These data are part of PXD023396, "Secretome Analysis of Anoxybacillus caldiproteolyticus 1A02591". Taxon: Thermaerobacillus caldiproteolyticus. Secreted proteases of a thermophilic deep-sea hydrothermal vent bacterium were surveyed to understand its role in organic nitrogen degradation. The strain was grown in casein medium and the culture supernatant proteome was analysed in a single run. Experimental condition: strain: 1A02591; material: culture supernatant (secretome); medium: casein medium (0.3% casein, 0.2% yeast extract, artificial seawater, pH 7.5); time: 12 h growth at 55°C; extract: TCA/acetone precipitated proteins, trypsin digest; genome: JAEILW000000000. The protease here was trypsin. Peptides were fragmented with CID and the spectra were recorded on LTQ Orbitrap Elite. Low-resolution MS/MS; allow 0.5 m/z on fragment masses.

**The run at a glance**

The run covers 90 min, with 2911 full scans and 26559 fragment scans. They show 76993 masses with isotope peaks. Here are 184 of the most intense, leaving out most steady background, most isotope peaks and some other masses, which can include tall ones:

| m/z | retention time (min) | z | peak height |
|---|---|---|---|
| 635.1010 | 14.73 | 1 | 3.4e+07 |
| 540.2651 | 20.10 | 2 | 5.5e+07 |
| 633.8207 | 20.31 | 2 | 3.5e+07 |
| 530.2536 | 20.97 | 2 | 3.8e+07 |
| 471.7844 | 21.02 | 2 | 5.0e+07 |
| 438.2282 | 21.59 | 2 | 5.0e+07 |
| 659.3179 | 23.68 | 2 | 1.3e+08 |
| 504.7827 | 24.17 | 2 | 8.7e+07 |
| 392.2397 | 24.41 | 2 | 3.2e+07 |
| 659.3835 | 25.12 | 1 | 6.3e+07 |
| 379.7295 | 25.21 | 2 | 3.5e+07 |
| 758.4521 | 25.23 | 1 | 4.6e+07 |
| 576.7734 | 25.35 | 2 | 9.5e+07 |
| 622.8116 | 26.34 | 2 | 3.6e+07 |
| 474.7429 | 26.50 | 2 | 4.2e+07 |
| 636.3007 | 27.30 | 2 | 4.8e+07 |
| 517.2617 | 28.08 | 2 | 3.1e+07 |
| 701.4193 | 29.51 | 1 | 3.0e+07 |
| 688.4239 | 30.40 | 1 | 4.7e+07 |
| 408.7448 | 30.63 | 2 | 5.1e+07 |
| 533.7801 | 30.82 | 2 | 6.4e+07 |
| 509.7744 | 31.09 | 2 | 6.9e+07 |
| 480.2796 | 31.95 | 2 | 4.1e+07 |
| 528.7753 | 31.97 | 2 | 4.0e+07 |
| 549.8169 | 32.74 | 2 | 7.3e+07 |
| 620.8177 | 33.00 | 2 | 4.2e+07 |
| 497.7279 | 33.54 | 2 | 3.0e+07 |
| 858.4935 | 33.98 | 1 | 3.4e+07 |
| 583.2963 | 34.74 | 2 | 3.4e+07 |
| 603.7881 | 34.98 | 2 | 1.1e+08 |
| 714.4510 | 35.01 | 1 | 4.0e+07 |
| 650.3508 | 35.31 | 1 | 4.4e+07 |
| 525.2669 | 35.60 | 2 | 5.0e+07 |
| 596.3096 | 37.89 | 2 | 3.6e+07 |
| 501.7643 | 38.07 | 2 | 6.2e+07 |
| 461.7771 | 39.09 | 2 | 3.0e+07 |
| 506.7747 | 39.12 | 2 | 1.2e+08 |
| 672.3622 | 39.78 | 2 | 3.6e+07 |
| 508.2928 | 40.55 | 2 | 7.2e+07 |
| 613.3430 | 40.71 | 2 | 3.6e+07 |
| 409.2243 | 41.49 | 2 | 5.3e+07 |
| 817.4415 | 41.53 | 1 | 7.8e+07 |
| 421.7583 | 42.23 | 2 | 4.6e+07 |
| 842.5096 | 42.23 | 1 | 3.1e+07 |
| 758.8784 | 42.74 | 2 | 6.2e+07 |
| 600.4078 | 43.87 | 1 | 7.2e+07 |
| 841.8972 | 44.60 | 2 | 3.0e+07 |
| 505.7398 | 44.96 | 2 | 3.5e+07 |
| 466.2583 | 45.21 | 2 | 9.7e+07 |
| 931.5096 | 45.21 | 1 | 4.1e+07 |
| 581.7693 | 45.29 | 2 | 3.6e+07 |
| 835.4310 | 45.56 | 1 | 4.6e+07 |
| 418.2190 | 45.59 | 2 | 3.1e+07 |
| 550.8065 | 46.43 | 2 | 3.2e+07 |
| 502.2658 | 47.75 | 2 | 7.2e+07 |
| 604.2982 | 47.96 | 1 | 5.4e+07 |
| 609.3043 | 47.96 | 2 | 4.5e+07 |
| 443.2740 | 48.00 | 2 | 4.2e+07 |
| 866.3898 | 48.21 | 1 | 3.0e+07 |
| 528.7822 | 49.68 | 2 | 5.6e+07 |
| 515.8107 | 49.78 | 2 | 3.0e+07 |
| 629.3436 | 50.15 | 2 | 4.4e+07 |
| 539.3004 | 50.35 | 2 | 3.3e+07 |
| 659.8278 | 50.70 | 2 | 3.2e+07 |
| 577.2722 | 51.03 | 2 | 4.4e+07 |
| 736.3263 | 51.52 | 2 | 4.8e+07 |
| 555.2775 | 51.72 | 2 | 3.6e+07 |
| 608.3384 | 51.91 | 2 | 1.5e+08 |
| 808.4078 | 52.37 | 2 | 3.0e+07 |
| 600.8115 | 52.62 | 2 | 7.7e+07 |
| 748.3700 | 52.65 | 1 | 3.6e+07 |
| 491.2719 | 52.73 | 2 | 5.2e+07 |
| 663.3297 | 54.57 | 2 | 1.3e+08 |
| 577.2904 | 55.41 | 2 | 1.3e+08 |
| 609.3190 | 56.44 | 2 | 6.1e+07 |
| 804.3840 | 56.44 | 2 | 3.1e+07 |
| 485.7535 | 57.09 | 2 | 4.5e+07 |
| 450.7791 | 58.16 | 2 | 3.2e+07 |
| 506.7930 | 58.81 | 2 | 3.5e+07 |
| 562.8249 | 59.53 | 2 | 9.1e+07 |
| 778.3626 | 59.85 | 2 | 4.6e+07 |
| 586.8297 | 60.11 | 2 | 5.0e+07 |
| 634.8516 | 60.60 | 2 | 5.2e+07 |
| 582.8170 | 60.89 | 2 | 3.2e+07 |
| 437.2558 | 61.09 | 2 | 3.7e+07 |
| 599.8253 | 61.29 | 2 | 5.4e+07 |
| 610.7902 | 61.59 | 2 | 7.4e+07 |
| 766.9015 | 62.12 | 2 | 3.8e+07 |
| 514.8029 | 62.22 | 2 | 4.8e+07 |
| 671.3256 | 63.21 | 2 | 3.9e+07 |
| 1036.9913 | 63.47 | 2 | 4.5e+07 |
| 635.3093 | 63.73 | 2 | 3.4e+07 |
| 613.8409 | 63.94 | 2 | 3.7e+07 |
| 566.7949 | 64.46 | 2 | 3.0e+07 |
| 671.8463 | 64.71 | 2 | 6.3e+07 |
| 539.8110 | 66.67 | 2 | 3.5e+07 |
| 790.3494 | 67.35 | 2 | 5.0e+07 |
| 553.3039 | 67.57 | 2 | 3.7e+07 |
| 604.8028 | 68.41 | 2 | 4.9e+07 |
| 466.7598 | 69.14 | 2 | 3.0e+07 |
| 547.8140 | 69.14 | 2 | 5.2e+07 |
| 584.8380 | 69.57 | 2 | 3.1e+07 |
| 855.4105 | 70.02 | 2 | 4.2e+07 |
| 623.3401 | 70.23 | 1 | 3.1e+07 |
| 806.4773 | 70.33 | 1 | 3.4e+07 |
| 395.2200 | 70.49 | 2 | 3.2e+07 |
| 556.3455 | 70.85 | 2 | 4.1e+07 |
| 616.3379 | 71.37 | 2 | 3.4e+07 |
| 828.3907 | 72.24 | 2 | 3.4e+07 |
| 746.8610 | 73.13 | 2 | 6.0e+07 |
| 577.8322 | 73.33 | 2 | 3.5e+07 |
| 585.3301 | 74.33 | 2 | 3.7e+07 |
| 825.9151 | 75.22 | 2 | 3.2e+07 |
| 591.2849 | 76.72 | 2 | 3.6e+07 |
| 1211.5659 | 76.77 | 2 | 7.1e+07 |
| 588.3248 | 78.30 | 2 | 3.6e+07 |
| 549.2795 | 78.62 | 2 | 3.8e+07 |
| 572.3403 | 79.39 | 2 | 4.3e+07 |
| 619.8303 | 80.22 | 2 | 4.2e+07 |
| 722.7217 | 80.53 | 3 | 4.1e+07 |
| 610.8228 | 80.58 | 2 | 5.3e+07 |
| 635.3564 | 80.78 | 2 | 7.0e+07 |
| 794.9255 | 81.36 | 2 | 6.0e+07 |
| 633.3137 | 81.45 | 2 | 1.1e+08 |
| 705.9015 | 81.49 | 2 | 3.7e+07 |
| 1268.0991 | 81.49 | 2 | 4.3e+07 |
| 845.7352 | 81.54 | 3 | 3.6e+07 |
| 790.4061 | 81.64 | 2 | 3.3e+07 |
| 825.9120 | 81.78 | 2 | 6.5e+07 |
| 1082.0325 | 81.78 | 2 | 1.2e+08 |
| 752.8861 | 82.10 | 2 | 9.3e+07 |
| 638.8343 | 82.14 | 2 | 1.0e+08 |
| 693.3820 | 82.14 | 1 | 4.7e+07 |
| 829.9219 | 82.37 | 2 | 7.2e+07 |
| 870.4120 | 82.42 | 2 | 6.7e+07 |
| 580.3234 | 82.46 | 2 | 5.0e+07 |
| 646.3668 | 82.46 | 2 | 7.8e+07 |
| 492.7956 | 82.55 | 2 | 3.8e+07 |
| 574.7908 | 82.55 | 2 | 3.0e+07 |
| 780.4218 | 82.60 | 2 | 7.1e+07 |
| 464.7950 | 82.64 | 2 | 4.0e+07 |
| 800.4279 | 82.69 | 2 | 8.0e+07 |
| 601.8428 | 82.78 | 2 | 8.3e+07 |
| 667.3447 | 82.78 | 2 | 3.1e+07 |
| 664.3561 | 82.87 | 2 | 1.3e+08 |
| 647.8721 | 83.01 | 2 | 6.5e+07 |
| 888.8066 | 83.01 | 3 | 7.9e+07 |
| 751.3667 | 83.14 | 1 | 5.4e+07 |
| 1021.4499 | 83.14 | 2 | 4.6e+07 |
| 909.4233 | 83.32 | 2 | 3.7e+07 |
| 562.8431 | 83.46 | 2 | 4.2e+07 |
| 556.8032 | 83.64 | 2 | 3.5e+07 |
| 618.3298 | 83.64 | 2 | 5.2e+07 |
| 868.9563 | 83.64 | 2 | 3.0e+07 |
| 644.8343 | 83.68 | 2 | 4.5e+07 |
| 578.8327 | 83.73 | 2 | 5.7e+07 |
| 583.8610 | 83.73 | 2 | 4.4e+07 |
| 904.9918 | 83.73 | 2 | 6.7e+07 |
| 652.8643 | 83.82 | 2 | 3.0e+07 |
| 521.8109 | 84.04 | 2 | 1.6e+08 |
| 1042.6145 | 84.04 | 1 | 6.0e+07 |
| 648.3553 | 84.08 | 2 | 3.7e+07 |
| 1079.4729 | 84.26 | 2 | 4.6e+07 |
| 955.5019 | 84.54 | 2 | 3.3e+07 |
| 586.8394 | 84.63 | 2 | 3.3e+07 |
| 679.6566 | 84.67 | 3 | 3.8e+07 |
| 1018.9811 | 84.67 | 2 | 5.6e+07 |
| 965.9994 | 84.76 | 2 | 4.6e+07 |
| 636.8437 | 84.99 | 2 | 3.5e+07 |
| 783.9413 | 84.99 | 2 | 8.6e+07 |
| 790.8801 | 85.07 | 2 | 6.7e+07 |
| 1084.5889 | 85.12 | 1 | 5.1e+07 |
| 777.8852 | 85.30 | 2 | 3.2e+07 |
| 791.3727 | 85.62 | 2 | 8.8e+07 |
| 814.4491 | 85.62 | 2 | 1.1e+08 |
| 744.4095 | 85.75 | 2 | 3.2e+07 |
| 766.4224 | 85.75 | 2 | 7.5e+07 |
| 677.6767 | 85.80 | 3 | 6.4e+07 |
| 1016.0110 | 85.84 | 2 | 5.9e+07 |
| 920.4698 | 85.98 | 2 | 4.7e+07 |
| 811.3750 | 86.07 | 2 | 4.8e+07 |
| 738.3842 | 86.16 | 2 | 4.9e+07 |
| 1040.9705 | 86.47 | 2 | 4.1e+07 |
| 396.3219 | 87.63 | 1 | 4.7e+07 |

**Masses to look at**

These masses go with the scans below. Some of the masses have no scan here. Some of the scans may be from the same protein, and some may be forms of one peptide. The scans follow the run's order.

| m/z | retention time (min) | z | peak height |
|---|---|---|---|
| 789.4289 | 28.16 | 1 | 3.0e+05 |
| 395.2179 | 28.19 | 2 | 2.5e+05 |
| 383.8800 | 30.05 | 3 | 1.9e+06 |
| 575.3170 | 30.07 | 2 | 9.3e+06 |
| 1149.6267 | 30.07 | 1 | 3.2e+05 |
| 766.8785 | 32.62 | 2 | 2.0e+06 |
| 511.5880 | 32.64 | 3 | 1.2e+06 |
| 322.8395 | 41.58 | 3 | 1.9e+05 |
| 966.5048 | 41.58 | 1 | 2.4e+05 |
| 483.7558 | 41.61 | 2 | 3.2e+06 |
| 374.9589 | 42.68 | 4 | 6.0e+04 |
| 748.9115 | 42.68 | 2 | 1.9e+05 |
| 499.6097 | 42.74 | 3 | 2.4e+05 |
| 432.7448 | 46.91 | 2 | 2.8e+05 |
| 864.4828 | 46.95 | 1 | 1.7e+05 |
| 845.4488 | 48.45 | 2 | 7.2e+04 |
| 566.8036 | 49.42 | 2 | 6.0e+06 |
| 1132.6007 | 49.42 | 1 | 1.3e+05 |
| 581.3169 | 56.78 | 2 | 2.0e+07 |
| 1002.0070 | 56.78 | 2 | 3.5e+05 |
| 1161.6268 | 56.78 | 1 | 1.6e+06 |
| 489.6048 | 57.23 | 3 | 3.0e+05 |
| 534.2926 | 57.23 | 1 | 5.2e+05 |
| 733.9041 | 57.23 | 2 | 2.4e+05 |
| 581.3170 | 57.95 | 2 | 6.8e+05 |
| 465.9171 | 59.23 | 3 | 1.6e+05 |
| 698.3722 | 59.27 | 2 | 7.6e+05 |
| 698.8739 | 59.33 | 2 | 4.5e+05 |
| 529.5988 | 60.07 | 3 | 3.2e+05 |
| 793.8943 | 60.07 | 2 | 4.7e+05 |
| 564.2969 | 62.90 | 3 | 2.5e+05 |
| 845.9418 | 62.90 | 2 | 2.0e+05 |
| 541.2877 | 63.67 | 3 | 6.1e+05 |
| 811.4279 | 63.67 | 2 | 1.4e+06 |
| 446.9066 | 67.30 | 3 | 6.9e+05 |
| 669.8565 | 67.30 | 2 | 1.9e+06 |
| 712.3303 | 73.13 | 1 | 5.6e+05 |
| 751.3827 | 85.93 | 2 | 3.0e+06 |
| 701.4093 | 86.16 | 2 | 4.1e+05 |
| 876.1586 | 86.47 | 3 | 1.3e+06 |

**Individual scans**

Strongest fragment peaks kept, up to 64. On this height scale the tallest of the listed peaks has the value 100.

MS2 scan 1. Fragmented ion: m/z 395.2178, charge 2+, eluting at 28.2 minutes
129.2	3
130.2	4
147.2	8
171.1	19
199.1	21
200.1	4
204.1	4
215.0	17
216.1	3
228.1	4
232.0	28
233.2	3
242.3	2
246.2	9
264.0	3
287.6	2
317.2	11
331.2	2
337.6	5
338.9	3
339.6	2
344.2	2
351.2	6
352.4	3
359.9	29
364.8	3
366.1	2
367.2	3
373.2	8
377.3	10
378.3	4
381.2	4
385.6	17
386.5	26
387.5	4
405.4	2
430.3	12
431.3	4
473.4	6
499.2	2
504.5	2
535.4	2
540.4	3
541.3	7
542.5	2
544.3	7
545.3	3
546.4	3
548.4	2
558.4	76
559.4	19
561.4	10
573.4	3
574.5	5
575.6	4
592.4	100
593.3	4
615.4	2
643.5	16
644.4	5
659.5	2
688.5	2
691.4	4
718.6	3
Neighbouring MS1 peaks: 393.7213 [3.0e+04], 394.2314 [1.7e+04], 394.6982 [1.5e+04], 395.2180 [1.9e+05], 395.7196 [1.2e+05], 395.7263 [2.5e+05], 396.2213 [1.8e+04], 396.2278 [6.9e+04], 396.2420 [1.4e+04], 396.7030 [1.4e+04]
ID: AC[+57.0215]QLAVK
Probability: 0.99
Competing matches: none close
Identified fragments: 147.2 y1, 204.1 a2, 232.0 b2, 246.2 y2, 317.2 y3, 359.9 y6++, 386.5 precursor-H2O++, 430.3 y4, 431.3 y4 13C, 541.3 y5-NH3, 542.5 y5-NH3 13C, 544.3 b5, 545.3 b5 13C, 558.4 y5, 559.4 y5 13C

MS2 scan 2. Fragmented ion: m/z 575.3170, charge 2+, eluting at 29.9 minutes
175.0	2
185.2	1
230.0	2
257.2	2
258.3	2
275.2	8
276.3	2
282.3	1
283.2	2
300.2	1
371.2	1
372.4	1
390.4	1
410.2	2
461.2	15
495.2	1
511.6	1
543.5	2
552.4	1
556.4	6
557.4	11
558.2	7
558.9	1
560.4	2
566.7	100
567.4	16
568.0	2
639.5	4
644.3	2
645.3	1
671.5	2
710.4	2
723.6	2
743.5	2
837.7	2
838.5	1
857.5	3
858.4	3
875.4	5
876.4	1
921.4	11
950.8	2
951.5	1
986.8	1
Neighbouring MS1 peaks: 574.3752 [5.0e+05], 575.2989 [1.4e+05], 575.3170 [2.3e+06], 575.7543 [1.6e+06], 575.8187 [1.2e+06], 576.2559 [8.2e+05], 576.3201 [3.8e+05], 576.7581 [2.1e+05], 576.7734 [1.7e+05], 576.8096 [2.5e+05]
ID: QALNYAVDKK
Probability: 0.99
Competing matches: none close
Identified fragments: 275.2 y2, 410.2 b4-NH3, 543.5 y5-NH3, 560.4 y5, 566.7 precursor-H2O++, 644.3 b6-NH3, 645.3 b6-NH3 13C, 723.6 y6, 743.5 b7-NH3, 857.5 b8-H2O, 875.4 b8, 876.4 b8 13C

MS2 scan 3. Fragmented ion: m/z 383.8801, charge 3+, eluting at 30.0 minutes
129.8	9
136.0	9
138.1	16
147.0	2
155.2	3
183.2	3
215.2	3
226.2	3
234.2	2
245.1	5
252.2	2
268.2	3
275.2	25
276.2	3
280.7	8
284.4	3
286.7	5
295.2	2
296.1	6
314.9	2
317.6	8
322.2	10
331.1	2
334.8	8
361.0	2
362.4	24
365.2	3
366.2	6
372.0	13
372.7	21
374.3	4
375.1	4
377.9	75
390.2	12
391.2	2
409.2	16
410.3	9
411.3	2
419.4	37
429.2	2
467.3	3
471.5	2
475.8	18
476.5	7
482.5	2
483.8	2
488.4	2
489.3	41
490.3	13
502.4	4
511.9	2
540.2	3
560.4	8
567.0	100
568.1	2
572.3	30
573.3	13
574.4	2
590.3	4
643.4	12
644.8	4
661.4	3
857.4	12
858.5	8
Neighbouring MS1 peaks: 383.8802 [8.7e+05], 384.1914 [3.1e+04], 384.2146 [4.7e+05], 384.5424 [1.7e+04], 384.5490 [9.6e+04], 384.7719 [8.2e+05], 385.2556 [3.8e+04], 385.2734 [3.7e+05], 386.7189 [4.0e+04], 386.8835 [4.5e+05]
ID: QALNYAVDKK
Probability: 0.99
Competing matches: none close
Identified fragments: 136.0 imm. Y, 138.1 y2++, 147.0 y1, 275.2 y2, 280.7 y5++, 317.6 y8+++, 322.2 b6-H2O++, 331.1 b6++, 362.4 y6++, 377.9 precursor-H2O+++, 390.2 y3, 391.2 y3 13C, 409.2 b4-H2O, 419.4 y7++, 475.8 y8++, 489.3 y4, 490.3 y4 13C, 560.4 y5, 572.3 b5-H2O, 573.3 b5-H2O 13C, 590.3 b5, 643.4 b6-H2O, 661.4 b6, 857.4 b8-H2O, 858.5 b8-H2O 13C

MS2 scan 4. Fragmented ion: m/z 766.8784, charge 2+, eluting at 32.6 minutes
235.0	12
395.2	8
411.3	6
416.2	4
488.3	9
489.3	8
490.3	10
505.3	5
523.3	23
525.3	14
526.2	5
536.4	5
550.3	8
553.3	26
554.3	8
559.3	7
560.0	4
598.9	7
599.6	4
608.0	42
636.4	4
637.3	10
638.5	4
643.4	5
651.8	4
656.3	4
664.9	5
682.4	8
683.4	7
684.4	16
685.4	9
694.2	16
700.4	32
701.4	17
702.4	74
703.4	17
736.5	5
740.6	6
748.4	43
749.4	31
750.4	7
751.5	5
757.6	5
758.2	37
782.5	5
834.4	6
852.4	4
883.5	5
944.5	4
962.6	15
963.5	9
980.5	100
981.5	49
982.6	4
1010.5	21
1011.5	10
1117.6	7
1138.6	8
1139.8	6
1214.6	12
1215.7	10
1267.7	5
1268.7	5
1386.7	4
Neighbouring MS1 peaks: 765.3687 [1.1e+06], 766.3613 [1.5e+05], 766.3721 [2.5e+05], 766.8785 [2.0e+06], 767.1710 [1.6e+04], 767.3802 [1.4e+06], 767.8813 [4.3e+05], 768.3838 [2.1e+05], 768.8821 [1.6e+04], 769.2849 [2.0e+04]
ID: GFNPHPTGSDKFTK
Probability: 0.99
Competing matches: none close
Identified fragments: 395.2 y3, 416.2 b4, 505.3 y4-H2O, 523.3 y4, 525.3 a5, 550.3 y10-H2O++, 553.3 b5, 554.3 b5 13C, 559.3 y10++, 598.9 y11-H2O++, 608.0 y11++, 664.9 y12++, 758.2 precursor-H2O++, 782.5 y7, 883.5 y8, 962.6 y9-H2O, 963.5 y9-H2O 13C, 980.5 y9, 981.5 y9 13C, 1010.5 b10, 1011.5 b10 13C, 1117.6 y10, 1138.6 b11, 1139.8 b11 13C, 1214.6 y11, 1215.7 y11 13C, 1267.7 b12-H2O, 1386.7 b13

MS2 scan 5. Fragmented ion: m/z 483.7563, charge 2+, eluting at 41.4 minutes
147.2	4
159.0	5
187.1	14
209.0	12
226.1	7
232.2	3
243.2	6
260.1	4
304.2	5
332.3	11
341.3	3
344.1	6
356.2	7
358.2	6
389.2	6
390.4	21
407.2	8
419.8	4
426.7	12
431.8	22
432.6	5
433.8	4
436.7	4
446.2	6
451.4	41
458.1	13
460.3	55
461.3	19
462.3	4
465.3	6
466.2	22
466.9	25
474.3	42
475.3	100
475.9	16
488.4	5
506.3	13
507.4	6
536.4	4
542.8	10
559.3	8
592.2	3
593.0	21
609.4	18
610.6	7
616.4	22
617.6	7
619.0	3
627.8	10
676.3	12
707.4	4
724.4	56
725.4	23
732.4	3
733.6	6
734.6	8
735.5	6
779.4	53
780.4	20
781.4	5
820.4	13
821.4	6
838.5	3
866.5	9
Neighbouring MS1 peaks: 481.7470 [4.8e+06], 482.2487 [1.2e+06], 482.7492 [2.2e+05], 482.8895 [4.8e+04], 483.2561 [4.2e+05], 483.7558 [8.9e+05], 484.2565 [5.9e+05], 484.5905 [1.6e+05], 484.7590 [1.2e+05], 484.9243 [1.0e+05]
ID: NKDYWLK
Probability: 0.95
Competing matches: none close
Identified fragments: 147.2 y1, 159.0 imm. W, 226.1 b2-NH3, 260.1 y2, 341.3 b3-NH3, 358.2 b3, 426.7 y6++, 446.2 y3, 474.3 precursor-H2O++, 609.4 y4, 724.4 y5, 725.4 y5 13C, 820.4 b6, 821.4 b6 13C

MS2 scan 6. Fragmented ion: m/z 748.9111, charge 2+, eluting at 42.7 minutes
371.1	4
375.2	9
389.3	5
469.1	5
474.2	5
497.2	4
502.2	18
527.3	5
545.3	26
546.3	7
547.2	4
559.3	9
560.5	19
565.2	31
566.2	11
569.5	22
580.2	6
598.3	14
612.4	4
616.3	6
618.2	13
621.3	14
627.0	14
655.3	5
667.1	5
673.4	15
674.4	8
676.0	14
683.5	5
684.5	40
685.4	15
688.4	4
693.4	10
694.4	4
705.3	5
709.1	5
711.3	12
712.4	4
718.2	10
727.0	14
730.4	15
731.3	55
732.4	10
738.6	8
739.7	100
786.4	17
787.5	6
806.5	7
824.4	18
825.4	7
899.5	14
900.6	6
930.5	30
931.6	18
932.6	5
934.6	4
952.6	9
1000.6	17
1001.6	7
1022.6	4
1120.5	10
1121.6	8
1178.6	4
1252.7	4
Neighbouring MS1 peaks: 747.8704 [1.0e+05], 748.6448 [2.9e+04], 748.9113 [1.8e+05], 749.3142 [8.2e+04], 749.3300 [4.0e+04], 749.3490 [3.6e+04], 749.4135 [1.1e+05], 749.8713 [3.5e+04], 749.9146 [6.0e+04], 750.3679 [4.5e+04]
ID: MIDHTLLKPEATK
Probability: 0.99
Competing matches: none close
Identified fragments: 469.1 a4, 497.2 b4, 527.3 y5-H2O, 545.3 y5, 546.3 y5 13C, 560.5 y10-H2O++, 569.5 y10++, 580.2 b5-H2O, 598.3 b5, 627.0 y11++, 655.3 y6-H2O, 673.4 y6, 674.4 y6 13C, 676.0 b12++, 693.4 b6-H2O, 694.4 b6-H2O 13C, 711.3 b6, 712.4 b6 13C, 739.7 precursor-H2O++, 786.4 y7, 787.5 y7 13C, 806.5 b7-H2O, 824.4 b7, 825.4 b7 13C, 899.5 y8, 900.6 y8 13C, 934.6 b8-H2O, 952.6 b8, 1000.6 y9, 1001.6 y9 13C, 1178.6 b10, 1252.7 y11

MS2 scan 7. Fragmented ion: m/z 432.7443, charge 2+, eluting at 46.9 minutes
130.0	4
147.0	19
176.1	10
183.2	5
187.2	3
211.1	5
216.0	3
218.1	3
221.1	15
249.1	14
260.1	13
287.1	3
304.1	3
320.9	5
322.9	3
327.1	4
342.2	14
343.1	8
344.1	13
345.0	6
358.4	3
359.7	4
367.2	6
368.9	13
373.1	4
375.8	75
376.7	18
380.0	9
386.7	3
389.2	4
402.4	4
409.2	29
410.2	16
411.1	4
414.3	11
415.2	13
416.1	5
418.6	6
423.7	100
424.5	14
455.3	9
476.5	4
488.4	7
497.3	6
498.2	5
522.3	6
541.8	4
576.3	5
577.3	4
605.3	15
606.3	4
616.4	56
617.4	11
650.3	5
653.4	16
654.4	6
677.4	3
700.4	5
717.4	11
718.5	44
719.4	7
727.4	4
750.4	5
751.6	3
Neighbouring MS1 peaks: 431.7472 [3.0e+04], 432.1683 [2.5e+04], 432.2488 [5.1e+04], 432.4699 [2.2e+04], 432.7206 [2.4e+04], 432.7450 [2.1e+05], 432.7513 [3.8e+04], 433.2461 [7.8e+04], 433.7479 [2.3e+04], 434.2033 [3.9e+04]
ID: FTKVELQ
Probability: 0.90
Competing matches: none close
Identified fragments: 147.0 y1, 221.1 a2, 249.1 b2, 260.1 y2, 389.2 y3, 423.7 precursor-H2O++, 488.4 y4, 605.3 b5, 606.3 b5 13C, 616.4 y5, 617.4 y5 13C, 717.4 y6, 718.5 b6, 719.4 b6 13C

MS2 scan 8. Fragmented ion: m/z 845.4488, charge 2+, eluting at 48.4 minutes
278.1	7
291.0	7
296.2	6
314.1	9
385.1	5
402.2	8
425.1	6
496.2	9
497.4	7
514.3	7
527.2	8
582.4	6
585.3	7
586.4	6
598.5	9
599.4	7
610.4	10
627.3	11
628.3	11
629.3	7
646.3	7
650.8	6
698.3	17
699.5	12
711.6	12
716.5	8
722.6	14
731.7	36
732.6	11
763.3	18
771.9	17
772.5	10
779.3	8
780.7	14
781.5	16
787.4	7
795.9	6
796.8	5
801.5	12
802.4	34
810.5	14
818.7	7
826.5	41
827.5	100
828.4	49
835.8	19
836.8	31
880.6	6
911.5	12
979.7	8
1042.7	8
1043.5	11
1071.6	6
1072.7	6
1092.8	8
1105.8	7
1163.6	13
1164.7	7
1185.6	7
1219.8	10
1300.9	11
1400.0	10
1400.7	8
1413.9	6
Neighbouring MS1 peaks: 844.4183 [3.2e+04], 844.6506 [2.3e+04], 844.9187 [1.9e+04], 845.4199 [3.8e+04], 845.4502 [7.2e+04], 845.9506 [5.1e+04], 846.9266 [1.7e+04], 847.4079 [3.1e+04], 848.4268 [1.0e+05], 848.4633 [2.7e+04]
ID: VELENGHTVLAHVSGK
Probability: 0.99
Competing matches: none close
Identified fragments: 527.2 y5, 585.3 b5, 598.5 y6, 610.4 y12++, 711.6 y7, 722.6 y14-H2O++, 731.7 y14++, 772.5 b15++, 779.3 b7, 795.9 y15++, 810.5 y8, 836.8 precursor-H2O++, 880.6 b8, 911.5 y9, 979.7 b9, 1092.8 b10, 1105.8 y11, 1163.6 b11, 1164.7 b11 13C, 1219.8 y12, 1300.9 b12, 1400.0 b13

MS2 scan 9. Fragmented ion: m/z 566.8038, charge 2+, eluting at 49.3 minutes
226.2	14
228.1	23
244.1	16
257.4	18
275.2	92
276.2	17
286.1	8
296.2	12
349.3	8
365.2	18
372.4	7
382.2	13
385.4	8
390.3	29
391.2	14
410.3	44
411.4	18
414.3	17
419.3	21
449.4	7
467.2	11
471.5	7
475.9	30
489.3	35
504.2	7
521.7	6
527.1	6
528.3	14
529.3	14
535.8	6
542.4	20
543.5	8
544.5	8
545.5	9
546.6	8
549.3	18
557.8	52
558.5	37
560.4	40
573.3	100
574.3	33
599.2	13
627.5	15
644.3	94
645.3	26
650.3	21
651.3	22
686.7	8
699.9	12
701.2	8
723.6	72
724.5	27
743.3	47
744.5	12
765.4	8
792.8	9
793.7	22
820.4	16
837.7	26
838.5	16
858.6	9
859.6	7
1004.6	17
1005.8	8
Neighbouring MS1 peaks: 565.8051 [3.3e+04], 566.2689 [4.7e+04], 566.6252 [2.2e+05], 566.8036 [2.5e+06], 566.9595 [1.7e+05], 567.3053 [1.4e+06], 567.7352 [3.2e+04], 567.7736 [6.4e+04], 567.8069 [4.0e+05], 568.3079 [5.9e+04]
Relative to scan 3, this peptide measures about 17.03 Da lighter. Shared peaks include that scan's y2, y3, y4, y5, y7++ and y8++. Moved by the same mass: that scan's b5 to 573.3, b6 to 644.3.
ID: [-17.0265]-QALNYAVDKK
Probability: 0.99
Competing matches: none close
Identified fragments: 275.2 y2, 296.2 b3, 382.2 a4, 390.3 y3, 410.3 b4, 419.3 y7++, 475.9 y8++, 489.3 y4, 557.8 precursor-H2O++, 560.4 y5, 573.3 b5, 574.3 b5 13C, 644.3 b6, 645.3 b6 13C, 723.6 y6, 724.5 y6 13C, 743.3 b7, 744.5 b7 13C, 820.4 y7-NH3, 1004.6 y9-NH3, 1005.8 y9-NH3 13C

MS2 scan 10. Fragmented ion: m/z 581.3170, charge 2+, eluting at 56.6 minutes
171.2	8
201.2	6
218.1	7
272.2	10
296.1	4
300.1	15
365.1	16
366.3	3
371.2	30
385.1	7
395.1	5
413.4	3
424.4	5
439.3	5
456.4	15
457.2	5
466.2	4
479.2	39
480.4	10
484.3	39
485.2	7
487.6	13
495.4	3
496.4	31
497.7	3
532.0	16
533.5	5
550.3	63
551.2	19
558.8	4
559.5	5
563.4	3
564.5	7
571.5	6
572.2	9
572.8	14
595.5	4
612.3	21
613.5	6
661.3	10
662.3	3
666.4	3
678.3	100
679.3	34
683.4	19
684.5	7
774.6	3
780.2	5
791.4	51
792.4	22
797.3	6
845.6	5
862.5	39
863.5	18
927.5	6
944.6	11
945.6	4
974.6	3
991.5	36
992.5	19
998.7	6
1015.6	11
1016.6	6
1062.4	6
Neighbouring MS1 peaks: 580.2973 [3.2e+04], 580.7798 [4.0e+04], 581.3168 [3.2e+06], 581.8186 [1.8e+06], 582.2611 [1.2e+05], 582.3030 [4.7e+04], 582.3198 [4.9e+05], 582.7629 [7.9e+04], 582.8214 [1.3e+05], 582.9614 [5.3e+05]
ID: VAEALQANFAK
Probability: 0.99
Competing matches: none close
Identified fragments: 171.2 b2, 218.1 y2, 272.2 a3, 300.1 b3, 365.1 y3, 366.3 y3 13C, 371.2 b4, 466.2 b5-H2O, 479.2 y4, 480.4 y4 13C, 484.3 b5, 485.2 b5 13C, 496.4 y9++, 532.0 y10++, 550.3 y5, 551.2 y5 13C, 572.2 precursor-H2O++, 612.3 b6, 613.5 b6 13C, 661.3 y6-NH3, 662.3 y6-NH3 13C, 666.4 b7-NH3, 678.3 y6, 679.3 y6 13C, 683.4 b7, 684.5 b7 13C, 791.4 y7, 792.4 y7 13C, 797.3 b8, 862.5 y8, 863.5 y8 13C, 927.5 b9-NH3, 944.6 b9, 945.6 b9 13C, 991.5 y9, 992.5 y9 13C, 1015.6 b10, 1016.6 b10 13C, 1062.4 y10

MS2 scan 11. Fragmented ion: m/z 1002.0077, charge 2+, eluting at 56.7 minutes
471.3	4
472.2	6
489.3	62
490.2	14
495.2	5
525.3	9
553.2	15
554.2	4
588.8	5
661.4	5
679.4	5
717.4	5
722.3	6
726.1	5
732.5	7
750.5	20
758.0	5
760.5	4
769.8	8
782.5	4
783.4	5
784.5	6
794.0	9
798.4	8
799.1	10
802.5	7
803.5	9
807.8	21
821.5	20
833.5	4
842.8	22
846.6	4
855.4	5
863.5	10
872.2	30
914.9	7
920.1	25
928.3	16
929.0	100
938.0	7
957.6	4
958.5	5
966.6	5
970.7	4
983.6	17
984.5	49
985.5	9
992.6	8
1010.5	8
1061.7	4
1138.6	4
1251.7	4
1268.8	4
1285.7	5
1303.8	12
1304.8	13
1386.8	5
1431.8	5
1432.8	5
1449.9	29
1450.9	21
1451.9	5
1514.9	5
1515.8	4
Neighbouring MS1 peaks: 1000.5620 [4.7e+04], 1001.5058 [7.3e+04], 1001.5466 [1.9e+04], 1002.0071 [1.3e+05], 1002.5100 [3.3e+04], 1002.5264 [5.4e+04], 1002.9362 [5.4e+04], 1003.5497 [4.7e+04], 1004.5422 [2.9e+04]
ID: GFNPHPTGSDKFTKVELQ as its M+1 isotope
Probability: 0.99
Competing matches: none close
Identified fragments: 471.3 y4-NH3, 525.3 a5, 553.2 b5, 554.2 b5 13C, 717.4 y6, 794.0 y14++, 807.8 b15++, 842.8 y15++, 846.6 y7-H2O, 872.2 b16++, 929.0 b17++, 1010.5 b10, 1138.6 b11, 1251.7 y11, 1285.7 b12, 1386.8 b13, 1431.8 y13-H2O, 1432.8 y13-NH3, 1449.9 y13, 1450.9 y13 13C, 1514.9 b14, 1515.8 b14 13C

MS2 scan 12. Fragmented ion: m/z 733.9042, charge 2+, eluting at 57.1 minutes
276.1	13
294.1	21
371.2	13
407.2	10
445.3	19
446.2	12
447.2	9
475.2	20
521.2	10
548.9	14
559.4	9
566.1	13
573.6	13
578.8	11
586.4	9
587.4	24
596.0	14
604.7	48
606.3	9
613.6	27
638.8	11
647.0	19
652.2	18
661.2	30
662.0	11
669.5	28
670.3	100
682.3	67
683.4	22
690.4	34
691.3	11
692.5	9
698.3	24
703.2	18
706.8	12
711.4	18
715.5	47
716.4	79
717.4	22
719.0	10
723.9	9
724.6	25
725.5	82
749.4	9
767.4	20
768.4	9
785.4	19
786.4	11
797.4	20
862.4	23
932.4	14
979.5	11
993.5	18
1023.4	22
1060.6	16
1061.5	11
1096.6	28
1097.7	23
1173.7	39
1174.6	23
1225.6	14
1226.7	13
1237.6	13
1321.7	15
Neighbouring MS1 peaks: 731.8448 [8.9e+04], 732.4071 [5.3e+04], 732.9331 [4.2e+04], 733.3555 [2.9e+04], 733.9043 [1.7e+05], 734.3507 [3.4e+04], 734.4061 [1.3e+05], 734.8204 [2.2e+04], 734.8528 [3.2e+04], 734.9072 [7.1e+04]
ID: KLEGNKDFQIFK
Probability: 0.99
Competing matches: none close
Identified fragments: 276.1 y2-H2O, 294.1 y2, 371.2 b3, 407.2 y3, 548.9 y9++, 670.3 b6, 682.3 y5, 683.4 y5 13C, 767.4 b7-H2O, 785.4 b7, 786.4 b7 13C, 797.4 y6, 932.4 b8, 1060.6 b9, 1061.5 b9 13C, 1096.6 y9, 1097.7 y9 13C, 1173.7 b10, 1174.6 b10 13C, 1225.6 y10, 1226.7 y10 13C, 1321.7 y11-NH3

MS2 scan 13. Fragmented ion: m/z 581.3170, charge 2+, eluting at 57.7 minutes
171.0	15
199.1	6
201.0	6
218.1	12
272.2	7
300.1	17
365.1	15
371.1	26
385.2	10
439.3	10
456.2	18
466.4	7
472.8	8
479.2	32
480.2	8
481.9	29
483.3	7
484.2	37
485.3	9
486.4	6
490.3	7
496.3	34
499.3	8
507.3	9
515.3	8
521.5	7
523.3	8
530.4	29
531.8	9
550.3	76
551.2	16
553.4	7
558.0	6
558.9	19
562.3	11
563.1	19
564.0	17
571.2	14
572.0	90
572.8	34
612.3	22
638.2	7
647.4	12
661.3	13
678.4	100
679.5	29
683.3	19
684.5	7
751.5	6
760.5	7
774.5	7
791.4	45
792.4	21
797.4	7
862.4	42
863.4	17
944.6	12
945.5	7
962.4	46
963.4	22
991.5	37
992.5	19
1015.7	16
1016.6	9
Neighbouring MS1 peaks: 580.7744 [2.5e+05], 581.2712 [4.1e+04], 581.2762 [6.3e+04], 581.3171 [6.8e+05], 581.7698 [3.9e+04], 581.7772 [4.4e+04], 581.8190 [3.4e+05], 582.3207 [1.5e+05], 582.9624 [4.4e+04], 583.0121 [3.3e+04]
The same precursor as scan 10. The peaks in common include that scan's y4, y5, y6, y7, y8, y9, y9++ and y10++.
ID: VAEALQANFAK
Probability: 0.99
Competing matches: none close
Identified fragments: 171.0 b2, 218.1 y2, 272.2 a3, 300.1 b3, 365.1 y3, 371.1 b4, 456.2 a5, 466.4 b5-H2O, 479.2 y4, 480.2 y4 13C, 484.2 b5, 485.3 b5 13C, 496.3 y9++, 531.8 y10++, 550.3 y5, 551.2 y5 13C, 572.0 precursor-H2O++, 612.3 b6, 661.3 y6-NH3, 678.4 y6, 679.5 y6 13C, 683.3 b7, 684.5 b7 13C, 774.5 y7-NH3, 791.4 y7, 792.4 y7 13C, 797.4 b8, 862.4 y8, 863.4 y8 13C, 991.5 y9, 992.5 y9 13C

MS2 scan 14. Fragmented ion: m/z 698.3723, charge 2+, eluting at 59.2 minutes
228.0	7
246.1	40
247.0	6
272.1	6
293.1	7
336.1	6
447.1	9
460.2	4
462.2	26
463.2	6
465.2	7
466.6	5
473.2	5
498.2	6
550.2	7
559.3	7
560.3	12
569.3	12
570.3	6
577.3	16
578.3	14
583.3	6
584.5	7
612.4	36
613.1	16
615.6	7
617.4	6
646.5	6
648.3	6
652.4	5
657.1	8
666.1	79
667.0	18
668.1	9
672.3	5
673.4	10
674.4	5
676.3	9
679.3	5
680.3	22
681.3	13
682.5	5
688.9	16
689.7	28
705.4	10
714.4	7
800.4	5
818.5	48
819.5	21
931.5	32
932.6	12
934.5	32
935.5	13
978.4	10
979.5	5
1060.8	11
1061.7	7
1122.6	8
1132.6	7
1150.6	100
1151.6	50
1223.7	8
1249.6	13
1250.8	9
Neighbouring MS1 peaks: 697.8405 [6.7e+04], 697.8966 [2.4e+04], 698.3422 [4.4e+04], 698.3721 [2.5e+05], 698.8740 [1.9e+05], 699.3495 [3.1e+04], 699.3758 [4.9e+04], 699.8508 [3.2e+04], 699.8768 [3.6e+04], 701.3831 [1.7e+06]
ID: TAYEILKDTDVK
Probability: 0.99
Competing matches: none close
Identified fragments: 246.1 y2, 336.1 b3, 447.1 b4-H2O, 462.2 y4, 463.2 y4 13C, 465.2 b4, 550.2 a5, 559.3 y5-H2O, 560.3 b5-H2O or y5-NH3, 577.3 y5, 578.3 b5, 612.4 y10++, 673.4 b6-H2O, 674.4 b6-H2O 13C, 689.7 precursor-H2O++, 705.4 y6, 800.4 y7-H2O, 818.5 y7, 819.5 b7, 931.5 y8, 932.6 y8 13C, 934.5 b8, 935.5 b8 13C, 1060.8 y9, 1061.7 y9 13C, 1132.6 b10-H2O, 1150.6 b10, 1151.6 b10 13C, 1223.7 y10, 1249.6 b11, 1250.8 b11 13C

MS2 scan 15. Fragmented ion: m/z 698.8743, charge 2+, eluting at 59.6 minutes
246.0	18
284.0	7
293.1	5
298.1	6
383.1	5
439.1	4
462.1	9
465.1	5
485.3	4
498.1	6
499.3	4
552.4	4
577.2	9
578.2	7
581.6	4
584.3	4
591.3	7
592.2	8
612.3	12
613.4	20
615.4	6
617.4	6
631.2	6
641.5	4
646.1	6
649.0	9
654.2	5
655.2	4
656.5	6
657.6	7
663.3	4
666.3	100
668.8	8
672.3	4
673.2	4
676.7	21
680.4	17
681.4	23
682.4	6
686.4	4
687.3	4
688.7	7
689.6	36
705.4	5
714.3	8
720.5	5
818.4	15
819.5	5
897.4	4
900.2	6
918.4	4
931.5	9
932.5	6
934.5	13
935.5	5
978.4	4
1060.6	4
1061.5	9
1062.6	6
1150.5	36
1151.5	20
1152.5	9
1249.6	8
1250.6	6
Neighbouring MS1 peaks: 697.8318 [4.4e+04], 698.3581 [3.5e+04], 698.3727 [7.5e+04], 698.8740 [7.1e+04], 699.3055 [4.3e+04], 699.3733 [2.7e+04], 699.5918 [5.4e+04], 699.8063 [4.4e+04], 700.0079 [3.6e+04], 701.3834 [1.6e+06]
ID: TAYEILKDTDVK as its M+1 isotope
Probability: 0.99
Competing matches: none close
Identified fragments: 246.0 y2, 462.1 y4, 465.1 b4, 577.2 y5, 578.2 b5, 612.3 y10++, 663.3 a6, 673.2 b6-H2O, 689.6 precursor-H2O++, 705.4 y6, 818.4 y7, 931.5 y8, 932.5 y8 13C, 934.5 b8, 935.5 b8 13C, 1060.6 y9, 1150.5 b10, 1151.5 b10 13C, 1249.6 b11, 1250.6 b11 13C

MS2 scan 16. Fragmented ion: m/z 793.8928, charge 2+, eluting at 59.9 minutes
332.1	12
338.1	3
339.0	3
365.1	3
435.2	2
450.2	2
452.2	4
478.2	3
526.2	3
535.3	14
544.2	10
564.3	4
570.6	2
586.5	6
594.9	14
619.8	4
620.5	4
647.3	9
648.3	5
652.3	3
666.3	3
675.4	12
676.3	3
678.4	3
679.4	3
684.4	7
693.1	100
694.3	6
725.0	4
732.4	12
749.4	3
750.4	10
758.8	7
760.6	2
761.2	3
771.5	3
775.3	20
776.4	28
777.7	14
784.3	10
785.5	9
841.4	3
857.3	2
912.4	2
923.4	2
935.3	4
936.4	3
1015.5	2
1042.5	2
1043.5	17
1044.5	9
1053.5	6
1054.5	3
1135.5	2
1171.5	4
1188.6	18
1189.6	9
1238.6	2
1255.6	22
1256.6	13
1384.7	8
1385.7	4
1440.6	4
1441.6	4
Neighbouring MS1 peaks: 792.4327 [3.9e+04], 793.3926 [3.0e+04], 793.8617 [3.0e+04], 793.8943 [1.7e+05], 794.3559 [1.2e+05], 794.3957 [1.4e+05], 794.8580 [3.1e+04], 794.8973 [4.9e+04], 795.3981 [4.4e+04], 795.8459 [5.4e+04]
ID: AMPVPRPYMPDGQK
Probability: 0.99
Competing matches: none close
Identified fragments: 332.1 y3, 478.2 b5-H2O, 526.2 y5-H2O, 544.2 y5, 594.9 y10++, 652.3 b6, 675.4 y6, 676.3 y6 13C, 693.1 y12++, 732.4 b7-NH3, 749.4 b7, 912.4 b8, 935.3 y8, 936.4 y8 13C, 1015.5 a9, 1043.5 b9, 1044.5 b9 13C, 1171.5 y10-NH3, 1188.6 y10, 1189.6 y10 13C, 1238.6 b11-NH3, 1255.6 b11, 1256.6 b11 13C, 1384.7 y12, 1385.7 y12 13C, 1440.6 b13, 1441.6 b13 13C

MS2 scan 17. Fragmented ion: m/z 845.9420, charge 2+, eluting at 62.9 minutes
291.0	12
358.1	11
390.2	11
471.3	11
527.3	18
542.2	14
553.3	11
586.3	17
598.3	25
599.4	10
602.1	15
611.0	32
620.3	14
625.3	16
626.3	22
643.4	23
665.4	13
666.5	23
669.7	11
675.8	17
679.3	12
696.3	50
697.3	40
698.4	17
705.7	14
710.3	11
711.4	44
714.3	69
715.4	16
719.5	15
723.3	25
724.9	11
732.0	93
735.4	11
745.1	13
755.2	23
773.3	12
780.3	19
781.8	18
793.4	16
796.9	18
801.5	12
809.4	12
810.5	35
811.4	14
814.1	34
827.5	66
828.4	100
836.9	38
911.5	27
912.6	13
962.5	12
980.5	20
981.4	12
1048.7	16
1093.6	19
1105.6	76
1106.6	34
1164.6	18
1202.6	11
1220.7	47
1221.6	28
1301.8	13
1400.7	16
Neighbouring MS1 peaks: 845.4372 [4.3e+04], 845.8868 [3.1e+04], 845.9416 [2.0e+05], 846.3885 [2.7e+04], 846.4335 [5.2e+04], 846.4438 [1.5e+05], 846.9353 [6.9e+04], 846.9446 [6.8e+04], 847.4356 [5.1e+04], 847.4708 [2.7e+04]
Against scan 8, the neutral mass is about 0.99 Da heavier. The peaks in common include scan 8's y5, y6, y7, y8, y9, y11 and y14++.
ID: VELEN[+0.9840]GHTVLAHVSGK
Probability: 0.99
Competing matches: none close
Identified fragments: 291.0 y3, 390.2 y4, 471.3 b4, 527.3 y5, 553.3 y11++, 586.3 b5, 598.3 y6, 599.4 y6 13C, 611.0 y12++, 625.3 b6-H2O, 626.3 b6-NH3, 643.4 b6, 711.4 y7, 732.0 y14++, 780.3 b7, 793.4 y8-NH3, 810.5 y8, 811.4 y8 13C, 836.9 precursor-H2O++, 911.5 y9, 912.6 y9 13C, 962.5 b9-H2O, 980.5 b9, 981.4 b9 13C, 1048.7 y10, 1093.6 b10, 1105.6 y11, 1106.6 y11 13C, 1164.6 b11, 1202.6 y12-H2O, 1220.7 y12, 1221.6 y12 13C, 1400.7 b13

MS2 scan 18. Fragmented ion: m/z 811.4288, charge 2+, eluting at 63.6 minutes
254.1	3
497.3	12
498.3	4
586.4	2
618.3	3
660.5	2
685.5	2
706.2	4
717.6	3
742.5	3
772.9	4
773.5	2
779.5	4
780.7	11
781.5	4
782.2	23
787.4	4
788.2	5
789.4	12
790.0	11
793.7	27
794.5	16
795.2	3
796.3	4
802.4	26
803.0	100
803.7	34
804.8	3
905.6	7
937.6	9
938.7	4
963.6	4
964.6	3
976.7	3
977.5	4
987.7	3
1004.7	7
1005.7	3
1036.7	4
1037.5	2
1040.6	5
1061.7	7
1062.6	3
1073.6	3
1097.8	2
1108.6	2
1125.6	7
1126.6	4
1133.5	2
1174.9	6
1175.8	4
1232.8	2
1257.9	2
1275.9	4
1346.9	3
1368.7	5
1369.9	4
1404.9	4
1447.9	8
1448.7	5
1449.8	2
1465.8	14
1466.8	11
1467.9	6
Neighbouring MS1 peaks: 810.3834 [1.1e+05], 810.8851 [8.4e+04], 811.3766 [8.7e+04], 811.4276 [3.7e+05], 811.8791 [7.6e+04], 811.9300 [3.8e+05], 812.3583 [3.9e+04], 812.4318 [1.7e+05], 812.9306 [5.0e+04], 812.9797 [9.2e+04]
ID: RPSMNVGYVGLTATR
Probability: 0.99
Competing matches: none close
Identified fragments: 254.1 b2, 586.4 b5, 618.3 y6, 685.5 b6, 717.6 y7, 742.5 b7, 802.4 precursor-H2O++, 905.6 b8, 937.6 y9, 938.7 y9 13C, 976.7 a9, 987.7 b9-NH3, 1004.7 b9, 1005.7 b9 13C, 1036.7 y10, 1037.5 y10 13C, 1061.7 b10, 1062.6 b10 13C, 1174.9 b11, 1175.8 b11 13C, 1257.9 b12-H2O, 1275.9 b12, 1346.9 b13, 1368.7 y13, 1465.8 y14, 1466.8 y14 13C

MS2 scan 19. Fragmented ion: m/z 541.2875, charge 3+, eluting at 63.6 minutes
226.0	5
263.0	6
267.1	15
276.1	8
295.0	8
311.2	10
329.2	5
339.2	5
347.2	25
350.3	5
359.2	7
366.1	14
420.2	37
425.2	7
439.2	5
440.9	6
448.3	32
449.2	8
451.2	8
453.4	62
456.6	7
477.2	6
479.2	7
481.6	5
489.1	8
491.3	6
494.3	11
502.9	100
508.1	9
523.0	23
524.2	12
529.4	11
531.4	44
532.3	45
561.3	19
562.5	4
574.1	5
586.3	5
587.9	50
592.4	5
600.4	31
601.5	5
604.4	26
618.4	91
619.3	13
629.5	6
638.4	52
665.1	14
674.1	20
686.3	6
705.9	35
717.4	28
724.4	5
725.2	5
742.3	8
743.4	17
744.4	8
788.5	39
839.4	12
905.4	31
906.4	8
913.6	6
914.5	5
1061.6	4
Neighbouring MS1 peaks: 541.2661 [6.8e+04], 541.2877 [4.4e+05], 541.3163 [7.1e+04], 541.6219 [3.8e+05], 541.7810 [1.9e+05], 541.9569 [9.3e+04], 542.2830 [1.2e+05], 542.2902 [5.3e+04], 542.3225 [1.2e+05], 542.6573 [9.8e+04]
The same neutral mass as scan 18, at another charge and at about the same time. Recurring here: scan 18's b5, b7, b8, b10, y6 and y7.
ID: RPSMNVGYVGLTATR
Probability: 0.99
Competing matches: none close
Identified fragments: 276.1 y2, 329.2 y3-H2O, 347.2 y3, 359.2 y7++, 440.9 y8++, 448.3 y4, 449.2 y4 13C, 453.4 b8++, 502.9 b9++, 531.4 b10++, 561.3 y5, 586.3 b5, 587.9 b11++, 600.4 y6-H2O, 601.5 y6-H2O 13C, 618.4 y6, 619.3 y6 13C, 638.4 b12++, 674.1 b13++, 717.4 y7, 742.3 b7, 905.4 b8, 906.4 b8 13C, 1061.6 b10

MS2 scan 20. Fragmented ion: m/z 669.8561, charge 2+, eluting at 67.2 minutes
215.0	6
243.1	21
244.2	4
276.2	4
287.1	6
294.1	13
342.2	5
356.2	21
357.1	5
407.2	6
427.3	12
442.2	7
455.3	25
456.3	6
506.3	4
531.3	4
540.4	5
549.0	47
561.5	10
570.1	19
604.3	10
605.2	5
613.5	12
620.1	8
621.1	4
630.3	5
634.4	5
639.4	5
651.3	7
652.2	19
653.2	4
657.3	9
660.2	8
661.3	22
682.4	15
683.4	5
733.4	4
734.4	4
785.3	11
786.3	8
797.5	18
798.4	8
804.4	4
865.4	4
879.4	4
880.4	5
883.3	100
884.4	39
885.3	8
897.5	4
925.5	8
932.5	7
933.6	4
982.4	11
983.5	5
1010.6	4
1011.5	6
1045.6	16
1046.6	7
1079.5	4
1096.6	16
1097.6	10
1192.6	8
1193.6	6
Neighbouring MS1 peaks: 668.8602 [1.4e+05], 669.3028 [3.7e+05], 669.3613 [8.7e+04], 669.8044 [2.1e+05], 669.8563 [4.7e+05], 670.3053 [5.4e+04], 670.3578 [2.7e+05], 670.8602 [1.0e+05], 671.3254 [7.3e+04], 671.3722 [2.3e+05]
Relative to scan 12, the neutral mass is about 128.10 Da lighter. The peaks in common include that scan's y2, y3, y5, y6, y9 and y9++. Moved by the same mass: scan 12's b3 to 243.1 (b2 here), b7 to 657.3 (b6 here), b8 to 804.4 (b7 here), b9 to 932.5 (b8 here), b10 to 1045.6 (b9 here).
ID: LEGNKDFQIFK
Probability: 0.99
Competing matches: none close
Identified fragments: 215.0 a2, 243.1 b2, 276.2 y2-H2O, 294.1 y2, 407.2 y3, 549.0 y9++, 604.3 y10-H2O++, 613.5 y10++, 639.4 b6-H2O, 657.3 b6, 682.4 y5, 683.4 y5 13C, 797.5 y6, 798.4 y6 13C, 804.4 b7, 925.5 y7, 932.5 b8, 933.6 b8 13C, 1045.6 b9, 1046.6 b9 13C, 1079.5 y9-NH3, 1096.6 y9, 1097.6 y9 13C, 1192.6 b10, 1193.6 b10 13C

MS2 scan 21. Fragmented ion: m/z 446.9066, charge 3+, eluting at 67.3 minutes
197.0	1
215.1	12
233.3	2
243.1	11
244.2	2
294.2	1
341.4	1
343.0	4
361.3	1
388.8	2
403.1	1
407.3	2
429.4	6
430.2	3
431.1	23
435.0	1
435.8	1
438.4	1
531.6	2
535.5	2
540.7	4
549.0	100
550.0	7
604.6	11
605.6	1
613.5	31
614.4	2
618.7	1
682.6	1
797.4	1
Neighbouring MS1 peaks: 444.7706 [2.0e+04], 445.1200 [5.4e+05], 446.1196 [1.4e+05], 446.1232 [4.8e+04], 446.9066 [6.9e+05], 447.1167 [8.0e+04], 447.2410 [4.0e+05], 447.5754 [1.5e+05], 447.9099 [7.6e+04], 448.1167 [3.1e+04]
The same neutral mass as scan 20, at another charge and at about the same time. The peaks in common include that scan's b2, y3, y9++ and y10++.
ID: LEGNKDFQIFK
Probability: 0.99
Competing matches: none close
Identified fragments: 215.1 a2, 243.1 b2, 407.3 y3, 549.0 y9++, 604.6 y10-H2O++, 613.5 y10++

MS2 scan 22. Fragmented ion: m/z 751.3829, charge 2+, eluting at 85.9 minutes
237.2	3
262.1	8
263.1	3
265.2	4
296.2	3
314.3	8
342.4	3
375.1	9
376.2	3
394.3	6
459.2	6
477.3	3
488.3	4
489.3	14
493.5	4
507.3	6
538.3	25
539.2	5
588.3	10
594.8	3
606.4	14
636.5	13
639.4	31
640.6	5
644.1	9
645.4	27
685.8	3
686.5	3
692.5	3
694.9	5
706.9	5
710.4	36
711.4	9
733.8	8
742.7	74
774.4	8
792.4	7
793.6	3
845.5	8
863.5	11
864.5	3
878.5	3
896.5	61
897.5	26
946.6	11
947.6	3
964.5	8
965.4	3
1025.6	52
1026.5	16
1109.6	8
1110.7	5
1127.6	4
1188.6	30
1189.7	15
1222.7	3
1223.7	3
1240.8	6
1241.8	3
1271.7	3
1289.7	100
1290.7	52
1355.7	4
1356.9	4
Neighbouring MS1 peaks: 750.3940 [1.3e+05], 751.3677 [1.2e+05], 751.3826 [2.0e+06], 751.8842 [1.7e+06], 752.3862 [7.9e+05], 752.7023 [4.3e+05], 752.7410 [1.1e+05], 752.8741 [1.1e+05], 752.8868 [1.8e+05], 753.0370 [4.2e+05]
ID: IVTYEWATYLDK
Probability: 0.99
Competing matches: none close
Identified fragments: 262.1 y2, 296.2 b3-H2O, 314.3 b3, 375.1 y3, 376.2 y3 13C, 459.2 b4-H2O, 477.3 b4, 538.3 y4, 539.2 y4 13C, 588.3 b5-H2O, 594.8 y9++, 606.4 b5, 636.5 y10-H2O++, 639.4 y5, 645.4 y10++, 692.5 y6-H2O, 694.9 y11++, 710.4 y6, 711.4 y6 13C, 742.7 precursor-H2O++, 774.4 b6-H2O, 792.4 b6, 793.6 b6 13C, 845.5 b7-H2O, 863.5 b7, 864.5 b7 13C, 878.5 y7-H2O, 896.5 y7, 897.5 y7 13C, 946.6 b8-H2O, 947.6 b8-H2O 13C, 964.5 b8, 965.4 b8 13C, 1025.6 y8, 1026.5 y8 13C, 1109.6 b9-H2O, 1110.7 b9-H2O 13C, 1127.6 b9, 1188.6 y9, 1189.7 y9 13C, 1222.7 b10-H2O, 1223.7 b10-NH3, 1240.8 b10, 1241.8 b10 13C, 1271.7 y10-H2O, 1289.7 y10, 1290.7 y10 13C, 1355.7 b11

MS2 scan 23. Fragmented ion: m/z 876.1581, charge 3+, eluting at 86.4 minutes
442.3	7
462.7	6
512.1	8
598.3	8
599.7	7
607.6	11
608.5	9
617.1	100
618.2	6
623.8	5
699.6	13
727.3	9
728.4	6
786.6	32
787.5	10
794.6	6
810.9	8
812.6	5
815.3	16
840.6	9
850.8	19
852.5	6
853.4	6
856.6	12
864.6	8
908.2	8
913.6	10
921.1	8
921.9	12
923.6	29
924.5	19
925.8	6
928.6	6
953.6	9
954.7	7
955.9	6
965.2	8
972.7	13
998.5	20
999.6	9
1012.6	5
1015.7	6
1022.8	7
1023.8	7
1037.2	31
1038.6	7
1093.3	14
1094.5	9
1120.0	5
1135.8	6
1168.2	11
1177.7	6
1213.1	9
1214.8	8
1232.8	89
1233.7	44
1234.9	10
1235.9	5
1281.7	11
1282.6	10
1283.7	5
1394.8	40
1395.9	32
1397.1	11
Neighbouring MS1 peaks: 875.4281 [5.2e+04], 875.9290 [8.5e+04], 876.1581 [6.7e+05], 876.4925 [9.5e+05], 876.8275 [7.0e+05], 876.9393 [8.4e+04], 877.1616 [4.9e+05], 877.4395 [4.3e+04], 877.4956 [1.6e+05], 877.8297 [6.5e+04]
ID: AQEIIKEDAPWIPLVHSTPLLAGK
Probability: 0.99
Competing matches: none close
Identified fragments: 442.3 b4, 617.1 y12++, 699.6 y7, 786.6 y8, 787.5 y8 13C, 812.6 b7, 815.3 y15++, 850.8 y16++, 852.5 b15++, 908.2 y17++, 921.1 b16++, 923.6 y9, 924.5 y9 13C, 972.7 y18++, 998.5 b9, 999.6 b9 13C, 1022.8 y10, 1093.3 y20++, 1135.8 y11, 1232.8 y12, 1233.7 y12 13C, 1281.7 b11, 1282.6 b11 13C, 1394.8 b12, 1395.9 b12 13C

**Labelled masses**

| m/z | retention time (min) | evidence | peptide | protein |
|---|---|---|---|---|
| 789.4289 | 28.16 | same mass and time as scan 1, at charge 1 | AC[+57.0215]QLAVK | deoC |
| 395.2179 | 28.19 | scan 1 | AC[+57.0215]QLAVK | deoC |
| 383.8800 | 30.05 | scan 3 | QALNYAVDKK | Peptide/nickel transport system substrate-binding protein (A0A7V9Z9G4) |
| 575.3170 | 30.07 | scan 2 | QALNYAVDKK | Peptide/nickel transport system substrate-binding protein (A0A7V9Z9G4) |
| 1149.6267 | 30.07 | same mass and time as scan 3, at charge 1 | QALNYAVDKK | Peptide/nickel transport system substrate-binding protein (A0A7V9Z9G4) |
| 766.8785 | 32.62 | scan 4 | GFNPHPTGSDKFTK | Peptide/nickel transport system substrate-binding protein (A0A7V9Z9G4) |
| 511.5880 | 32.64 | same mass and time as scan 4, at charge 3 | GFNPHPTGSDKFTK | Peptide/nickel transport system substrate-binding protein (A0A7V9Z9G4) |
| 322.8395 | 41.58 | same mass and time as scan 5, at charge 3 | NKDYWLK | Peptide/nickel transport system substrate-binding protein (A0A7V9Z9G4) |
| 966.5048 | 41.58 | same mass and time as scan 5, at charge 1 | NKDYWLK | Peptide/nickel transport system substrate-binding protein (A0A7V9Z9G4) |
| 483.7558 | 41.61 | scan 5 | NKDYWLK | Peptide/nickel transport system substrate-binding protein (A0A7V9Z9G4) |
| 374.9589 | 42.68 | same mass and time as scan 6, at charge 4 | MIDHTLLKPEATK | deoC |
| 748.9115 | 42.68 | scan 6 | MIDHTLLKPEATK | deoC |
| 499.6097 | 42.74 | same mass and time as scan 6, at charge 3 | MIDHTLLKPEATK | deoC |
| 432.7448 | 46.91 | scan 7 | FTKVELQ | Peptide/nickel transport system substrate-binding protein (A0A7V9Z9G4) |
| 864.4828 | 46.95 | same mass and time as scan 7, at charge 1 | FTKVELQ | Peptide/nickel transport system substrate-binding protein (A0A7V9Z9G4) |
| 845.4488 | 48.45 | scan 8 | VELENGHTVLAHVSGK | infA |
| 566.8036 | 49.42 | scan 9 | [-17.0265]-QALNYAVDKK | Peptide/nickel transport system substrate-binding protein (A0A7V9Z9G4) |
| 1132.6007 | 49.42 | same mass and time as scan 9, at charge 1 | [-17.0265]-QALNYAVDKK | Peptide/nickel transport system substrate-binding protein (A0A7V9Z9G4) |
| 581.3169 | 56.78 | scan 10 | VAEALQANFAK | Peptide/nickel transport system substrate-binding protein (A0A7V9Z9G4) |
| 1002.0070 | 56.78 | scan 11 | GFNPHPTGSDKFTKVELQ as its M+1 isotope | Peptide/nickel transport system substrate-binding protein (A0A7V9Z9G4) |
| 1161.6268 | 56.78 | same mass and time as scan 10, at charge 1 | VAEALQANFAK | Peptide/nickel transport system substrate-binding protein (A0A7V9Z9G4) |
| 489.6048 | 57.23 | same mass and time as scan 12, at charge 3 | KLEGNKDFQIFK | Peptide/nickel transport system substrate-binding protein (A0A7V9Z9G4) |
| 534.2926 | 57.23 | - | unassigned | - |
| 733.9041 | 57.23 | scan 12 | KLEGNKDFQIFK | Peptide/nickel transport system substrate-binding protein (A0A7V9Z9G4) |
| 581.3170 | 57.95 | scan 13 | VAEALQANFAK | Peptide/nickel transport system substrate-binding protein (A0A7V9Z9G4) |
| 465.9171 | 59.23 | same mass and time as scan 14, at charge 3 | TAYEILKDTDVK | deoC |
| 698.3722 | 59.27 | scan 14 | TAYEILKDTDVK | deoC |
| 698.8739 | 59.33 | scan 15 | TAYEILKDTDVK as its M+1 isotope | deoC |
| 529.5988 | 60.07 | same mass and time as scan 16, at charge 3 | AMPVPRPYMPDGQK | Peptide/nickel transport system substrate-binding protein (A0A7V9Z9G4) |
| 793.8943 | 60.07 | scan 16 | AMPVPRPYMPDGQK | Peptide/nickel transport system substrate-binding protein (A0A7V9Z9G4) |
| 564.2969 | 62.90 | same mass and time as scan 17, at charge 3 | VELEN[+0.9840]GHTVLAHVSGK | infA |
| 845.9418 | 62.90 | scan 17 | VELEN[+0.9840]GHTVLAHVSGK | infA |
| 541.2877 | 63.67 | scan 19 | RPSMNVGYVGLTATR | Peptide/nickel transport system substrate-binding protein (A0A7V9Z9G4) |
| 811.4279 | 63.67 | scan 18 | RPSMNVGYVGLTATR | Peptide/nickel transport system substrate-binding protein (A0A7V9Z9G4) |
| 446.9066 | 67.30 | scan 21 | LEGNKDFQIFK | Peptide/nickel transport system substrate-binding protein (A0A7V9Z9G4) |
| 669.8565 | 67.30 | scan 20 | LEGNKDFQIFK | Peptide/nickel transport system substrate-binding protein (A0A7V9Z9G4) |
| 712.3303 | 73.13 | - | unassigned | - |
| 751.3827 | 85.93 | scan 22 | IVTYEWATYLDK | Peptide/nickel transport system substrate-binding protein (A0A7V9Z9G4) |
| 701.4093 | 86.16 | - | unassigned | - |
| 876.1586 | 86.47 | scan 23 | AQEIIKEDAPWIPLVHSTPLLAGK | Peptide/nickel transport system substrate-binding protein (A0A7V9Z9G4) |

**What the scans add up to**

- Scans 1, 6, 14 and 15: 3 peptides of Deoxyribose-phosphate aldolase (deoC, A0A7W0BWV9, Thermaerobacillus caldiproteolyticus). These scans cover residues 8-20, 47-58 and 141-147 of its 223 residues.
- Scans 2, 3, 4, 5, 7, 9, 10, 11, 12, 13, 16, 18, 19, 20, 21, 22 and 23: 12 peptides of Peptide/nickel transport system substrate-binding protein (HNR31_003347, A0A7V9Z9G4, Thermaerobacillus caldiproteolyticus). These scans cover residues 226-232, 273-299, 309-318, 376-400, 407-418, 487-510 and 515-532 of its 532 residues.